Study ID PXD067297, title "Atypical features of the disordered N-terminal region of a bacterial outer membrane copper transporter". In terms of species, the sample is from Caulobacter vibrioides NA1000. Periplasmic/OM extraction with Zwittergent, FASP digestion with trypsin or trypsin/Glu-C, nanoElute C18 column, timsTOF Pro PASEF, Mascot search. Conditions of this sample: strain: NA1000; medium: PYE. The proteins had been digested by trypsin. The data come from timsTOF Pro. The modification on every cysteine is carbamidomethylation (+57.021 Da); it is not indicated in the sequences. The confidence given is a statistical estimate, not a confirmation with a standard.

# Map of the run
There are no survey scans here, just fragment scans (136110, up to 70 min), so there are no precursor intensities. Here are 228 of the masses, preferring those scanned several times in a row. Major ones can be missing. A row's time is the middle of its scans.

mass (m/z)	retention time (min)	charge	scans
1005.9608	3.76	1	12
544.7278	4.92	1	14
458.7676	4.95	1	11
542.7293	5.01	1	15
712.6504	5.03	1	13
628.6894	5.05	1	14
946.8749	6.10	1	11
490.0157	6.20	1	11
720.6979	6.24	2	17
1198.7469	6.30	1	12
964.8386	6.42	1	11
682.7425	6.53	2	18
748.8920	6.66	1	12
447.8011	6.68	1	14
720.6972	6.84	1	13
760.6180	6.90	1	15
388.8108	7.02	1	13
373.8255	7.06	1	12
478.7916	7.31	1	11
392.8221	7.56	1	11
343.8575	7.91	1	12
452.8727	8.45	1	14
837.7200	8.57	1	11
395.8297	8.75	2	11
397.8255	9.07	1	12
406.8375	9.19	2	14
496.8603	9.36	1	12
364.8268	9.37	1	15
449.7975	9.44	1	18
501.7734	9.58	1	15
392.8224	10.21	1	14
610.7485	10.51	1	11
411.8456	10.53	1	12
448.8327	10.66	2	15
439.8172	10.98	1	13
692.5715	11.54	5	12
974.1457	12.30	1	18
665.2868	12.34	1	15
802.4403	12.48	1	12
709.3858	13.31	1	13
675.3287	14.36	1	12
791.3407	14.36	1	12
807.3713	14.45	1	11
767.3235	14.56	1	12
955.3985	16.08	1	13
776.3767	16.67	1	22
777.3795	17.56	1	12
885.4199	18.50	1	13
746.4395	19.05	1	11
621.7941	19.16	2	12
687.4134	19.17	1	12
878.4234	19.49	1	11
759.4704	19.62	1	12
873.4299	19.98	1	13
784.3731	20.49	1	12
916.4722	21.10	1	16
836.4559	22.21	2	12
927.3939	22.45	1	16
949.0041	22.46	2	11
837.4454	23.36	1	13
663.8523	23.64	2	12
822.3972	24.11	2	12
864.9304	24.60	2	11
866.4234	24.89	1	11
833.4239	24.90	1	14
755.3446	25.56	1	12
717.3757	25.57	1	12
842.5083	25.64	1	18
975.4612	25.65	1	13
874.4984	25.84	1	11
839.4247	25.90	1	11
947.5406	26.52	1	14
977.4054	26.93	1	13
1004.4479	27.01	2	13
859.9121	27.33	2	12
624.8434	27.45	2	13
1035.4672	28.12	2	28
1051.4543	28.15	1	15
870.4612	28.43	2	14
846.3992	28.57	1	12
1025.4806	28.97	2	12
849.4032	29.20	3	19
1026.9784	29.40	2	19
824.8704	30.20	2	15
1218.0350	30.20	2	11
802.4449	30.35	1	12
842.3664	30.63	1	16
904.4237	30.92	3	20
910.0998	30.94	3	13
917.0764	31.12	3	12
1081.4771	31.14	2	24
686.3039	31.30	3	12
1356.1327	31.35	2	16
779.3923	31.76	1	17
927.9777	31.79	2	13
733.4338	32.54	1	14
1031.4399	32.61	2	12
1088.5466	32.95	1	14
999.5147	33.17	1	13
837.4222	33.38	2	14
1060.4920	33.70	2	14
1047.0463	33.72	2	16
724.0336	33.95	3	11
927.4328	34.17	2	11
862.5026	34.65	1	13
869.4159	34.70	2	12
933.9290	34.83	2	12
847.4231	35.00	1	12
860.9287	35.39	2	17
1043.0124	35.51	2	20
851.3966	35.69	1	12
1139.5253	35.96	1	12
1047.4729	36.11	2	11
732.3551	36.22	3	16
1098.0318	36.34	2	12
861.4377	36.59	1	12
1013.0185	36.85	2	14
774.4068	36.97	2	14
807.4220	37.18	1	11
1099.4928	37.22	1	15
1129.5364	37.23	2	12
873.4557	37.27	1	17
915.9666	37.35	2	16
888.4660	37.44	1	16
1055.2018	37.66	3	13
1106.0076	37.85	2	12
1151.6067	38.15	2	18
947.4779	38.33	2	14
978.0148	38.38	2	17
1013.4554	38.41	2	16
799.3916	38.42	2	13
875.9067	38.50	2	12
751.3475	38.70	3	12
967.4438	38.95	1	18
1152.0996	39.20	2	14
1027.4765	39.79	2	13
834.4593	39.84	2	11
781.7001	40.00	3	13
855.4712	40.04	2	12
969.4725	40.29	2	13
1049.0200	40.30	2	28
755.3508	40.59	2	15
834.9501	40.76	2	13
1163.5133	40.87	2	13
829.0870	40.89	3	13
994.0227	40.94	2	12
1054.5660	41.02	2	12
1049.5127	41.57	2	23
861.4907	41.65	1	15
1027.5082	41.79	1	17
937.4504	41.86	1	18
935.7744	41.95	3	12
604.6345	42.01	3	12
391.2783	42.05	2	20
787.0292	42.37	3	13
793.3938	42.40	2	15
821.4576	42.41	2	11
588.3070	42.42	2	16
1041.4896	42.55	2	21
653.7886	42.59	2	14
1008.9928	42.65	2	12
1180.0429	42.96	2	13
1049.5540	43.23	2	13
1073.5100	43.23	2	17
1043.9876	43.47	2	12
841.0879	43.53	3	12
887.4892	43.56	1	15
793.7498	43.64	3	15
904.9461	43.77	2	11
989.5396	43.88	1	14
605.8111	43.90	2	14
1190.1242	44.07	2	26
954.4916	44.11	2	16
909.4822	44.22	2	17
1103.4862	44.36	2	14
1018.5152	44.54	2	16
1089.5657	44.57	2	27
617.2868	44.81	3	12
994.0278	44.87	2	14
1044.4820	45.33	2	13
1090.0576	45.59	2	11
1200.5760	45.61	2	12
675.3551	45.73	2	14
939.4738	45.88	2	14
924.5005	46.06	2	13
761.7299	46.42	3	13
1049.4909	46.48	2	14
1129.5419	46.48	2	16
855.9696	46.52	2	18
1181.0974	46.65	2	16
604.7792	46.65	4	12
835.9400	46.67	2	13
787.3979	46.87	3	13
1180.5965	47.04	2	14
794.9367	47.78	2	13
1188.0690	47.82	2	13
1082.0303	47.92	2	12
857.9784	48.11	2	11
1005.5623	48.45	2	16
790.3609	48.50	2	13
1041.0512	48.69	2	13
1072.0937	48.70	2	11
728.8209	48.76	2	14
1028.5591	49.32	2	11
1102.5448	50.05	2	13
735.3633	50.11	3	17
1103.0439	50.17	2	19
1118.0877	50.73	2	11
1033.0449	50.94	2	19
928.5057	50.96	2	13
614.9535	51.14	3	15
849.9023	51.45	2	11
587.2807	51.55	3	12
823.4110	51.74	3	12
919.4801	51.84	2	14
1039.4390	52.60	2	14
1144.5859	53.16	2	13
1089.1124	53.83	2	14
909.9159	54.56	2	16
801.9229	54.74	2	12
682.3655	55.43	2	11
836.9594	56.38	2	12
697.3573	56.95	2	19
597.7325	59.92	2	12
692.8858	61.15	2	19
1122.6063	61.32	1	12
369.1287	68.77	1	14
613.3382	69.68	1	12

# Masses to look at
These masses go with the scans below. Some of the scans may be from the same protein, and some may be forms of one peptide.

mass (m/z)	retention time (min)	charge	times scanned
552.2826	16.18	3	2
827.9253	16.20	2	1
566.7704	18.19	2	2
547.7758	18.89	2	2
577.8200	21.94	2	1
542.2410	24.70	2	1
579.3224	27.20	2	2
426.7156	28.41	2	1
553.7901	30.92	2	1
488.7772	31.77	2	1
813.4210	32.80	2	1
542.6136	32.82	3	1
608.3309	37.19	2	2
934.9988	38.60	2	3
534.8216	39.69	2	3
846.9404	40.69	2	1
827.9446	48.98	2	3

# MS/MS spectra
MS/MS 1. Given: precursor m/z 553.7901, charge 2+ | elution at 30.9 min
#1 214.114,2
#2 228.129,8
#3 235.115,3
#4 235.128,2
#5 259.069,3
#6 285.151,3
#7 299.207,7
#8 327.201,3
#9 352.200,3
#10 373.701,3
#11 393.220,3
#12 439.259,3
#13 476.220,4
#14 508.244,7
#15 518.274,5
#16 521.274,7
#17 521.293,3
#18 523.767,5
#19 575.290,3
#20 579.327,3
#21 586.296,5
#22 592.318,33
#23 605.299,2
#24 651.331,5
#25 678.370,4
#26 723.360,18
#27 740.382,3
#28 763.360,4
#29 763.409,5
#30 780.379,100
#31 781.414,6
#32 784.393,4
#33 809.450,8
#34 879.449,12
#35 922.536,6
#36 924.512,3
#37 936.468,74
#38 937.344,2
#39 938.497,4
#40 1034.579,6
Fragment ions: a(4) (299.21) | b(4) (327.20) | y(3) (393.22) | y(10)(2+) (518.27) | y(4) (521.27) | y(5)-17 (575.29) | b(7) (586.30) | y(5) (592.32) | y(6) (723.36) | y(7)-17 (763.36) | y(7) (780.38) | y(8) (879.45) | y(9) (936.47)
Sequence: AVGVGMAQAFR
How sure: 0.99
Source protein: 3-dehydroquinate synthase (aroB, B8H332)

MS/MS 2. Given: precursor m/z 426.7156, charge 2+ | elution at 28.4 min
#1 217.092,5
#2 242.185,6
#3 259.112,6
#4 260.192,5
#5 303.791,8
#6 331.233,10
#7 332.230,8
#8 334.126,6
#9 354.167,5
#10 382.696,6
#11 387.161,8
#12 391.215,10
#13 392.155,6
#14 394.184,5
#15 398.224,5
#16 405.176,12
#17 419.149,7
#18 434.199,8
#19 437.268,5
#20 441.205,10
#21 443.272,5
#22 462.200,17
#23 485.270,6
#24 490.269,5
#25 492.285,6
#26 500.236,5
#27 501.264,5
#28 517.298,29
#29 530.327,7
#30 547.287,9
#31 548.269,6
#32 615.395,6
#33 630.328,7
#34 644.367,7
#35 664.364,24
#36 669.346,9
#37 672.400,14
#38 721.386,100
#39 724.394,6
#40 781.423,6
Fragment ions: y(2)-18 (242.19) | y(3) (331.23) | internal FGEA (405.18) | y(5) (517.30) | y(6) (664.36) | y(7) (721.39)
Sequence: MGFGEALK
How sure: 0.99
Source protein: 3-dehydroquinate synthase (aroB, B8H332)

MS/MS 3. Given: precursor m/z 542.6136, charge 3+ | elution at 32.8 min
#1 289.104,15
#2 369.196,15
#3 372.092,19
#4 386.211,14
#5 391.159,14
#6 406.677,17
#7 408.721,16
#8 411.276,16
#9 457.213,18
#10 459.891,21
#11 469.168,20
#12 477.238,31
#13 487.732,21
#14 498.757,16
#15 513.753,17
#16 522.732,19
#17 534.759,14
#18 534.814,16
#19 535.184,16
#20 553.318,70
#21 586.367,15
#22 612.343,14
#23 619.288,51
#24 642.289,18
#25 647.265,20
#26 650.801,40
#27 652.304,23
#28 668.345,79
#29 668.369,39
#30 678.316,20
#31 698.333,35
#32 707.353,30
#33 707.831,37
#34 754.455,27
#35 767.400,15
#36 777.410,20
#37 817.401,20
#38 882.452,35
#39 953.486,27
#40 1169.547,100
Fragment ions: y(9)(2+) (477.24) | y(10)(2+) (534.76) | y(5) (553.32) | y(12)-17(2+) (642.29) | y(12)(2+) (650.80) | y(6) (668.35) | y(13)-18(2+) (698.33) | y(13)(2+) (707.35) | y(8) (882.45) | y(9) (953.49) | y(11) (1169.55)
Sequence: IVLMTDADVDGAHIR
How sure: 0.99
Source protein: DNA gyrase subunit B (gyrB, B8GXQ0)

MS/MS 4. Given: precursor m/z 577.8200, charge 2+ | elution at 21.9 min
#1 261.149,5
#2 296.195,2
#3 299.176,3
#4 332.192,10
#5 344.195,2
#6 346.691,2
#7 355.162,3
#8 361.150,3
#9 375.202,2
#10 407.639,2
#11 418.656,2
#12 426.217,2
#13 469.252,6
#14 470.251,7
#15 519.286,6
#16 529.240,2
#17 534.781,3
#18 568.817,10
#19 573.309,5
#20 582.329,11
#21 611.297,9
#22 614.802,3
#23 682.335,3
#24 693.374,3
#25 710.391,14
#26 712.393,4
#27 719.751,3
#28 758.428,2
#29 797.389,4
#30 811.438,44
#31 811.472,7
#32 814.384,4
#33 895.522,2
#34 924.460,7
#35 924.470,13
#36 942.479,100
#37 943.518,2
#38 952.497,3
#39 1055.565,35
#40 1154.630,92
Fragment ions: y(4) (332.19) | b(3) (344.20) | internal MTQ (361.15) | y(5) (469.25) | y(10)-18(2+) (519.29) | p-18(2+) (568.82) | b(5) (573.31) | y(6) (582.33) | y(7)-17 (693.37) | y(7) (710.39) | y(8) (811.44) | y(9)-18 (924.47) | y(9) (942.48) | y(10) (1055.57) | p (1154.63)
Sequence: VIMTQLHAGGK
How sure: 0.99
Source protein: DNA gyrase subunit B (gyrB, B8GXQ0)

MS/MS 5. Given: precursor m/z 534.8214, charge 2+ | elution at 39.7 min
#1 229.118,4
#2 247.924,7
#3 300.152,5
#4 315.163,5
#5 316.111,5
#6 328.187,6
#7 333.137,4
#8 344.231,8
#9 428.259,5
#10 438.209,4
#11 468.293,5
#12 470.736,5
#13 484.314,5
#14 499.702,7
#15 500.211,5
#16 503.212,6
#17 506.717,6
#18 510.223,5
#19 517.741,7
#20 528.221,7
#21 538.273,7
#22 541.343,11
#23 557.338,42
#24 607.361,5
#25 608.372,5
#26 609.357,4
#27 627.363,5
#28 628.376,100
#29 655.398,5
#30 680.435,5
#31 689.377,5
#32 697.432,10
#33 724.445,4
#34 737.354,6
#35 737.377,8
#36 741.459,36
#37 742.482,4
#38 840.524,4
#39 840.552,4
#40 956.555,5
Fragment ions: b(2) (229.12) | b(3) (328.19) | y(5) (557.34) | y(6) (628.38) | y(7) (741.46) | y(8) (840.52)
Sequence: LDVLATLPAR
How sure: 0.75
Runners-up: another sequence or form 0.25
Source protein: 3-dehydroquinate synthase (aroB, B8H332), if the peptide is right

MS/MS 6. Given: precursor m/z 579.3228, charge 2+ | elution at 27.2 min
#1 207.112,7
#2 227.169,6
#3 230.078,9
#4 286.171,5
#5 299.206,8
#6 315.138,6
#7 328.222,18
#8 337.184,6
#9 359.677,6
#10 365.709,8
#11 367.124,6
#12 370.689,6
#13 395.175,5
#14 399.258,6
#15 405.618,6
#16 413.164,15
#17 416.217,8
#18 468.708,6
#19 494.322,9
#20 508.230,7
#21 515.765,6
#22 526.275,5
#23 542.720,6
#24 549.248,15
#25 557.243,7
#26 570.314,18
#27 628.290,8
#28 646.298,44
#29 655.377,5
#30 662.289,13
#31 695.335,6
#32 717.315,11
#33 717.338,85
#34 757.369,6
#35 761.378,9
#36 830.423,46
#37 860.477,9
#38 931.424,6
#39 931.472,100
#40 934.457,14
Fragment ions: y(6)-17(2+) (315.14) | b(3) (328.22) | internal ITIA (399.26) | internal PGEE (413.16) | y(5) (549.25) | p-18(2+) (570.31) | y(6)-18 (628.29) | y(6) (646.30) | y(7) (717.34) | y(8) (830.42) | y(9) (931.47)
Sequence: LITIAPGEESK
How sure: 0.99
Source protein: 3-dehydroquinate synthase (aroB, B8H332)

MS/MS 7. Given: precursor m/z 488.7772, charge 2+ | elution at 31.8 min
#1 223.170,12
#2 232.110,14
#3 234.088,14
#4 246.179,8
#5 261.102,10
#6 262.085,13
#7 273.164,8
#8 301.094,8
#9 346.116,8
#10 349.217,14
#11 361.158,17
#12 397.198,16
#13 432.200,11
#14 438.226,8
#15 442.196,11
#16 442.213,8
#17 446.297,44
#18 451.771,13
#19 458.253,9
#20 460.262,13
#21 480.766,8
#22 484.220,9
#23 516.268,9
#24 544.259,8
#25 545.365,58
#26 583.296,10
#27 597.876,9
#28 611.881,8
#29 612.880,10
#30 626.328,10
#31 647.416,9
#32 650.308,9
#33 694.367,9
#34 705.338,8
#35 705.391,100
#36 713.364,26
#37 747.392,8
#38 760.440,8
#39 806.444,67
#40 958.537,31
Fragment ions: internal TC-28 (234.09) | y(2) (246.18) | internal TC (262.09) | y(4) (446.30) | y(8)(2+) (460.26) | y(5) (545.37) | b(6)-18 (626.33) | y(6) (705.39) | b(7)-18 (713.36) | y(7) (806.44)
Sequence: GLTCVLSVK
How sure: 0.99
Source protein: DNA gyrase subunit B (gyrB, B8GXQ0)

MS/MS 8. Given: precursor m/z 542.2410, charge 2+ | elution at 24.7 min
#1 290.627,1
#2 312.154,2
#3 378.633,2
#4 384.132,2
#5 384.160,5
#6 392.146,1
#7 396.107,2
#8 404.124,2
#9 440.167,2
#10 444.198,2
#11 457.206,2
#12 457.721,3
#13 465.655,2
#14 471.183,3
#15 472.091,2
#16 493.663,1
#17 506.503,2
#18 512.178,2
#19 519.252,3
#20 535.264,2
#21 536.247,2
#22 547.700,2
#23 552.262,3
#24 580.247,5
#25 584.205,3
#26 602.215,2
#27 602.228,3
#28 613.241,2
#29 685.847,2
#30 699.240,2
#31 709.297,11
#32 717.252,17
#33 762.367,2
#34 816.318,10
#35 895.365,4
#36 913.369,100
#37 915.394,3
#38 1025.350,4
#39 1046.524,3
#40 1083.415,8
Fragment ions: internal PVD (312.15) | internal DMH (384.13) | y(4) (471.18) | y(5)-18 (584.21) | y(5) (602.23) | y(6)-18 (699.24) | internal PVDMHE (709.30) | y(6) (717.25) | y(7) (816.32) | y(8)-18 (895.37) | y(8) (913.37)
Sequence: GIPVDMHEGE
How sure: 0.99
Source protein: DNA gyrase subunit B (gyrB, B8GXQ0)

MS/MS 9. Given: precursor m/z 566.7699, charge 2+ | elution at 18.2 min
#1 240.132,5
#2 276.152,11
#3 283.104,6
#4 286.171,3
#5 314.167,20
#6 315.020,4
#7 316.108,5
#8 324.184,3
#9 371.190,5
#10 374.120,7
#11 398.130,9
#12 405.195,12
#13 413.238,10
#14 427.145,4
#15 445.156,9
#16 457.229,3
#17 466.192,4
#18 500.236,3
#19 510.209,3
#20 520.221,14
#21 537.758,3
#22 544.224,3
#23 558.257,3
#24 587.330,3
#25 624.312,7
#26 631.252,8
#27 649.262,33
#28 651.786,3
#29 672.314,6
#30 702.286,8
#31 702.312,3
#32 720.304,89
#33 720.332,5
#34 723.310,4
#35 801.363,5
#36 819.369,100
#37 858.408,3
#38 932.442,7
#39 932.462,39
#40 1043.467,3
Fragment ions: y(2) (276.15) | a(3) (286.17) | b(3) (314.17) | y(3) (405.20) | b(4) (413.24) | internal AEDE (445.16) | y(4) (520.22) | p-17(2+) (558.26) | y(5)-18 (631.25) | y(5) (649.26) | y(6)-18 (702.29) | y(6) (720.30) | y(7)-18 (801.36) | y(7) (819.37) | y(8) (932.46) | y(9)-18 (1043.47)
Sequence: AEIVAEDEKE
How sure: 0.99
Source protein: 3-dehydroquinate synthase (aroB, B8H332)

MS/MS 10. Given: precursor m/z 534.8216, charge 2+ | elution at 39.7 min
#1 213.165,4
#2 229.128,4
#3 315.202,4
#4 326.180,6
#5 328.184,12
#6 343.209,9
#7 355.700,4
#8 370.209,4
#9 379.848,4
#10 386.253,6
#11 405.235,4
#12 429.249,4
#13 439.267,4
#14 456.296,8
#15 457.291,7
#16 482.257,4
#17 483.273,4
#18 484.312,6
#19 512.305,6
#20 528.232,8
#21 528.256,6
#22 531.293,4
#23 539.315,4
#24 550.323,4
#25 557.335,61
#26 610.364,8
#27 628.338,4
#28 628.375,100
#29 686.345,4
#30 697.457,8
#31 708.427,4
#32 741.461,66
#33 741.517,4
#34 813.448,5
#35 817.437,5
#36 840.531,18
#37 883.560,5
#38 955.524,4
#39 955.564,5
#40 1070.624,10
Fragment ions: y(2)-17 (229.13) | y(3)-17 (326.18) | b(3) (328.18) | y(3) (343.21) | y(4)-17 (439.27) | y(4) (456.30) | a(5) (484.31) | b(5) (512.31) | y(5) (557.34) | y(6)-18 (610.36) | y(6) (628.38) | b(7)-18 (708.43) | y(7) (741.46) | y(8) (840.53) | y(9) (955.56)
Sequence: LDVLATLPAR
How sure: 0.99
Source protein: 3-dehydroquinate synthase (aroB, B8H332)

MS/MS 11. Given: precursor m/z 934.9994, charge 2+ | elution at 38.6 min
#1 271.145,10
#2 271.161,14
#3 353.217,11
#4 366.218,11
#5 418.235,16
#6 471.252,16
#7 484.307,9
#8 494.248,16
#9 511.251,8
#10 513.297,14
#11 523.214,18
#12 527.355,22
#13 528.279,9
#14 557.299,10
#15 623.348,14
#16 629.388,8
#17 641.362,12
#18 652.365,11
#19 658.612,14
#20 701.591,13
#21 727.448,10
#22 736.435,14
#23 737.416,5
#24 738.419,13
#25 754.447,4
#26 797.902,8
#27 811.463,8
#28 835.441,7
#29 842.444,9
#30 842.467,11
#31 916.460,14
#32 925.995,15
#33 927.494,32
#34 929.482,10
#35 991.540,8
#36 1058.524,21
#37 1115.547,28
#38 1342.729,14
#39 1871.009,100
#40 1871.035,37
Fragment ions: b(3) (271.15) | b(4)-18 (366.22) | y(4) (418.24) | b(5) (471.25) | b(6)-17 (511.25) | b(6) (528.28) | b(7)-18 (623.35) | b(7) (641.36) | b(8)-18 (736.44) | b(8)-17 (737.42) | b(8) (754.45) | b(9) (811.46) | y(18)(2+) (835.44) | y(9) (842.44) | p-18(2+) (926.00) | y(10) (929.48) | y(11) (1058.52) | y(12) (1115.55)
Sequence: QAALSGLLGESPNAAAAATR
How sure: 0.99
Source protein: DNA gyrase subunit B (gyrB, B8GXQ0)

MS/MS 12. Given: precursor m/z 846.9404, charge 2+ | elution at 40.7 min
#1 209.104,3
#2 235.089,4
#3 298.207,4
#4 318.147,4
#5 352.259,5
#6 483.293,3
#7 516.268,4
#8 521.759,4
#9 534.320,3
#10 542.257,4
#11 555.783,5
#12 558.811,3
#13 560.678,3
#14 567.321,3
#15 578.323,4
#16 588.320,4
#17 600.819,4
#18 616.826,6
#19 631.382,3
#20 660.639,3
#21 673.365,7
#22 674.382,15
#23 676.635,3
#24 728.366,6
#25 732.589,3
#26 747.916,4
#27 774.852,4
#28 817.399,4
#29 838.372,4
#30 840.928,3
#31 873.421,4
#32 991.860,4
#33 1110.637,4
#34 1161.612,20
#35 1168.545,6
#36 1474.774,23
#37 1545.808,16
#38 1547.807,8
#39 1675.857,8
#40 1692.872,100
Fragment ions: b(3) (298.21) | b(12)(2+) (616.83) | b(13)(2+) (673.37) | y(8) (873.42) | b(11) (1161.61) | y(11) (1168.55) | b(14) (1474.77) | b(15) (1545.81) | p (1692.87)
Sequence: ALLNLGHTFGHAIEAE
How sure: 0.99
Source protein: 3-dehydroquinate synthase (aroB, B8H332)

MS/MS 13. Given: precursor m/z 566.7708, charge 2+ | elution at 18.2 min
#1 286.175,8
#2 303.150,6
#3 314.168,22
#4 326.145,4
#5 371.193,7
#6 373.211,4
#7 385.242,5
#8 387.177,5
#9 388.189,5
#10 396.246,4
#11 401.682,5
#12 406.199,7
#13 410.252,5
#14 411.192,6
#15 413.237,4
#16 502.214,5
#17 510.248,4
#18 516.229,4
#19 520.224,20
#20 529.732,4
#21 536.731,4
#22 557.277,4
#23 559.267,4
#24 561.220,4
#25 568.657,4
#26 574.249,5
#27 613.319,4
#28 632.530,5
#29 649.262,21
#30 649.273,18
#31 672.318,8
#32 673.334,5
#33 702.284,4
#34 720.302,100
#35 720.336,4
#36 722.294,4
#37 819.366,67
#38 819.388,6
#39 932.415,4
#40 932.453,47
The same precursor as scan 9 and at about the same time. Shared peaks include that scan's b(3), b(4), y(4), y(5), y(6), y(7) and y(8).
Fragment ions: a(3) (286.18) | b(3) (314.17) | a(4) (385.24) | y(7)-17(2+) (401.68) | b(4) (413.24) | y(4)-18 (502.21) | y(4) (520.22) | b(6) (613.32) | y(5) (649.27) | y(6)-18 (702.28) | y(6) (720.30) | y(7) (819.37) | y(8) (932.45)
Sequence: AEIVAEDEKE
How sure: 0.99
Source protein: 3-dehydroquinate synthase (aroB, B8H332)

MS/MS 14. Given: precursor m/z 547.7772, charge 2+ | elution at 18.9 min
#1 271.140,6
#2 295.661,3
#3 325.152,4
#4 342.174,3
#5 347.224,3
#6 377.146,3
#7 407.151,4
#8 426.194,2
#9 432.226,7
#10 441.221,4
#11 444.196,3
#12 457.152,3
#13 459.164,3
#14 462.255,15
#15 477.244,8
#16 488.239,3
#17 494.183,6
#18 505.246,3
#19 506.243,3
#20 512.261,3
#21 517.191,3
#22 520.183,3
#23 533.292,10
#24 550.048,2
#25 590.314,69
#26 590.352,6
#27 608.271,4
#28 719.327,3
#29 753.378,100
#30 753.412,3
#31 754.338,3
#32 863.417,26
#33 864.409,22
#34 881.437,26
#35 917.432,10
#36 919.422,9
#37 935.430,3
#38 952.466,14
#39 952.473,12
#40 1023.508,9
Fragment ions: internal AAQ (271.14) | y(6)(2+) (295.66) | b(4)-17 (325.15) | b(4) (342.17) | y(3) (347.22) | y(8)(2+) (441.22) | y(4) (462.26) | a(5) (477.24) | b(5) (505.25) | y(10)(2+) (512.26) | y(5) (533.29) | y(6) (590.31) | y(7) (753.38) | y(8)-18 (863.42) | y(8)-17 (864.41) | y(8) (881.44) | y(9) (952.47) | y(10) (1023.51)
Sequence: AAAQYGADSIK
How sure: 0.99
Source protein: DNA gyrase subunit B (gyrB, B8GXQ0)

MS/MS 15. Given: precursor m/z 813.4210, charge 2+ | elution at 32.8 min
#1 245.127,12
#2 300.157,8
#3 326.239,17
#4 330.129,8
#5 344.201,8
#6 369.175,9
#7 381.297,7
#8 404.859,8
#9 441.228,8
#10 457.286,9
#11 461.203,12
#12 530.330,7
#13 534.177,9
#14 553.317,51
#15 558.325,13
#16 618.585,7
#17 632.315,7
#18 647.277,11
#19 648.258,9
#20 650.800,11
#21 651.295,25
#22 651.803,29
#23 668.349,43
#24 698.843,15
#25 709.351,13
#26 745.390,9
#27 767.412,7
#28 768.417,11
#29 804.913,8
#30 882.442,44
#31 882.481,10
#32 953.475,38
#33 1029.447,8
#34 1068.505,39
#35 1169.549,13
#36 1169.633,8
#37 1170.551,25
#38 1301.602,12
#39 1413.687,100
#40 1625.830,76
Same neutral mass as scan 3, in a different charge state and at about the same time. Recurring here: scan 3's y(5), y(6), y(8), y(9), y(11) and y(12)(2+).
Fragment ions: b(3) (326.24) | internal DVD (330.13) | internal VLM (344.20) | b(4) (457.29) | internal LMTD (461.20) | y(5) (553.32) | b(5) (558.33) | y(12)(2+) (650.80) | y(6) (668.35) | y(7) (767.41) | p-17(2+) (804.91) | y(8) (882.44) | y(9) (953.48) | y(10) (1068.51) | y(11) (1169.55) | y(13) (1413.69) | p (1625.83)
Sequence: IVLMTDADVDGAHIR
How sure: 0.99
Source protein: DNA gyrase subunit B (gyrB, B8GXQ0)

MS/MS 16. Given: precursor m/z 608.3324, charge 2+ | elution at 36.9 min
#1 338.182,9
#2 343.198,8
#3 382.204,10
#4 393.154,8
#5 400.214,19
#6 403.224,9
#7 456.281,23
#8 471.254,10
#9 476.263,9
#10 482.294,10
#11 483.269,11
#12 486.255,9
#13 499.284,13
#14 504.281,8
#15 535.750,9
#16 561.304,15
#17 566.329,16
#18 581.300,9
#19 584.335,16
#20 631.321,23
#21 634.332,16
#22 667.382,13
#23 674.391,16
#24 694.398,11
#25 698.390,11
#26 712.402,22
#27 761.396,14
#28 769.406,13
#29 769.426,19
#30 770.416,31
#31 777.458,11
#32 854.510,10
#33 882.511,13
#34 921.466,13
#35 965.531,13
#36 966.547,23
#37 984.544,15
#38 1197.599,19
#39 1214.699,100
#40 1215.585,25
Fragment ions: b(4) (343.20) | b(5) (456.28) | y(5)-18 (486.26) | b(6)-18 (566.33) | b(6) (584.34) | b(8)-18 (694.40) | b(8) (712.40) | b(9) (769.43) | a(10) (854.51) | b(10) (882.51) | b(11)-18 (965.53)
Sequence: LSAALQGAGITVD
How sure: 0.99
Source protein: 3-dehydroquinate synthase (aroB, B8H332)

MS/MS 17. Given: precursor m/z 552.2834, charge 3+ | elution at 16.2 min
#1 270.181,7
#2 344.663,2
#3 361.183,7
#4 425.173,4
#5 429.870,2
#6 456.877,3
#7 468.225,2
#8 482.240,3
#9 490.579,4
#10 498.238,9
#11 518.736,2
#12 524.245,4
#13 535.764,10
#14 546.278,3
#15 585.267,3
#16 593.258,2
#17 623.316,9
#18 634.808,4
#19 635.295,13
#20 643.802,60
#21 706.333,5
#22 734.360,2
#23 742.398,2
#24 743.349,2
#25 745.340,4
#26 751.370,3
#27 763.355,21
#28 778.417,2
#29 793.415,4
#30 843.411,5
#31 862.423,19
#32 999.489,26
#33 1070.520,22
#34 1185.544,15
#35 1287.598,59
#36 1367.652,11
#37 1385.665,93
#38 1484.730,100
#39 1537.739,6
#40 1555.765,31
Fragment ions: b(3) (270.18) | y(6)-18(2+) (344.66) | y(3) (361.18) | internal TDAH (425.17) | y(4) (498.24) | y(10)(2+) (535.76) | p-18(3+) (546.28) | y(5) (635.30) | y(12)(2+) (643.80) | y(6) (706.33) | y(14)-17(2+) (734.36) | y(7)-18 (745.34) | y(7) (763.36) | b(8) (793.42) | y(8) (862.42) | y(9) (999.49) | y(10) (1070.52) | y(11) (1185.54) | y(13)-18 (1367.65) | y(13) (1385.67) | y(14) (1484.73) | y(15)-18 (1537.74) | y(15) (1555.77)
Sequence: VAVVTDAHVGAHHGER
How sure: 0.99
Source protein: 3-dehydroquinate synthase (aroB, B8H332)

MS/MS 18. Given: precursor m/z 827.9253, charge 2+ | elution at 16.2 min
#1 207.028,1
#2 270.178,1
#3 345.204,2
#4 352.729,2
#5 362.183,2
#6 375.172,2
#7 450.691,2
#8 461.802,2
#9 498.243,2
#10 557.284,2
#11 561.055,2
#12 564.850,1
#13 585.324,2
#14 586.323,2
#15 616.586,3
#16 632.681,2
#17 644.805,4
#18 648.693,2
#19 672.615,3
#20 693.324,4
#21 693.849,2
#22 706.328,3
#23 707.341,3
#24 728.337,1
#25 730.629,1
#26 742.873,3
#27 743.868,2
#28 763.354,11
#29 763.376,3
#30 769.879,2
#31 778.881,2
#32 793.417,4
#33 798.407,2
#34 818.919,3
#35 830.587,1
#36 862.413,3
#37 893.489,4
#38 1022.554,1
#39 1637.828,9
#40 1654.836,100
Same neutral mass as scan 17, at another charge and at about the same time. The peaks in common include scan 17's b(3), b(8), y(4), y(6), y(7) and y(8).
Fragment ions: b(3) (270.18) | y(4) (498.24) | b(6) (585.32) | y(13)(2+) (693.32) | y(6) (706.33) | y(14)(2+) (742.87) | y(7) (763.35) | y(15)-17(2+) (769.88) | b(8) (793.42) | p-18(2+) (818.92) | y(8) (862.41) | p (1654.84)
Sequence: VAVVTDAHVGAHHGER
How sure: 0.90
Source protein: 3-dehydroquinate synthase (aroB, B8H332)

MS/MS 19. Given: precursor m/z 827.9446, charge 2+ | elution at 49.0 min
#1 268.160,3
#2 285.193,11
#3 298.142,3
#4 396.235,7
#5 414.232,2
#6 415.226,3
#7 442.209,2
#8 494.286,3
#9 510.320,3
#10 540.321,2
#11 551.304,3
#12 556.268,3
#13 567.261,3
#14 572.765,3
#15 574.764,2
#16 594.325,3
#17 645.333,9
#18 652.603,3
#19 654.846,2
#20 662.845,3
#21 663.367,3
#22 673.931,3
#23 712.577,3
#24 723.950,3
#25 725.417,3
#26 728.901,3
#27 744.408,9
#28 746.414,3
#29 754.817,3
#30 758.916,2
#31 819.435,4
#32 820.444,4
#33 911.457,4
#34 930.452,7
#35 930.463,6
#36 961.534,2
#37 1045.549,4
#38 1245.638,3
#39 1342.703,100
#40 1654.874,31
Fragment ions: b(7)-18 (594.33) | y(5) (645.33) | y(12)-18(2+) (662.85) | b(8) (725.42) | y(6) (744.41) | p-17(2+) (819.44) | y(8) (930.46) | y(11) (1245.64) | y(12) (1342.70) | p (1654.87)
Sequence: AAGLPTTLADVRPEPF
How sure: 0.75
Runners-up: another sequence or form 0.25
Source protein: 3-dehydroquinate synthase (aroB, B8H332), if the peptide is right

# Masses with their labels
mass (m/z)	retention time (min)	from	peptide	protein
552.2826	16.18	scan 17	VAVVTDAHVGAHHGER	aroB
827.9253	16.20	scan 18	VAVVTDAHVGAHHGER	aroB
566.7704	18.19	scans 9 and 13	AEIVAEDEKE	aroB
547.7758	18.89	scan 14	AAAQYGADSIK	gyrB
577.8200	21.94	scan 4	VIMTQLHAGGK	gyrB
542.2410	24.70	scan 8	GIPVDMHEGE	gyrB
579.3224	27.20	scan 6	LITIAPGEESK	aroB
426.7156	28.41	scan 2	MGFGEALK	aroB
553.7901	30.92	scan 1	AVGVGMAQAFR	aroB
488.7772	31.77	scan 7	GLTCVLSVK	gyrB
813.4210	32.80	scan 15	IVLMTDADVDGAHIR	gyrB
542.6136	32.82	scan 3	IVLMTDADVDGAHIR	gyrB
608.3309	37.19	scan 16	LSAALQGAGITVD	aroB
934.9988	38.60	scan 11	QAALSGLLGESPNAAAAATR	gyrB
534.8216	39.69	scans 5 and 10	LDVLATLPAR	aroB
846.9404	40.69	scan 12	ALLNLGHTFGHAIEAE	aroB
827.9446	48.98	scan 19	AAGLPTTLADVRPEPF (uncertain)	aroB, if the peptide is right

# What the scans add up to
- Scans 1, 2, 6, 9, 10, 12, 13, 16, 17 and 18: 8 peptides of 3-dehydroquinate synthase (aroB, B8H332). These scans cover residues 40-79, 170-179, 230-239, 244-267 and 271-281 of its 370 residues. Scans 5 and 19 may belong here too.
- Scans 3, 4, 7, 8, 11, 14 and 15: 6 peptides of DNA gyrase subunit B (gyrB, B8GXQ0). These scans cover residues 6-16, 82-91, 98-108, 335-343, 510-524 and 624-643 of its 805 residues.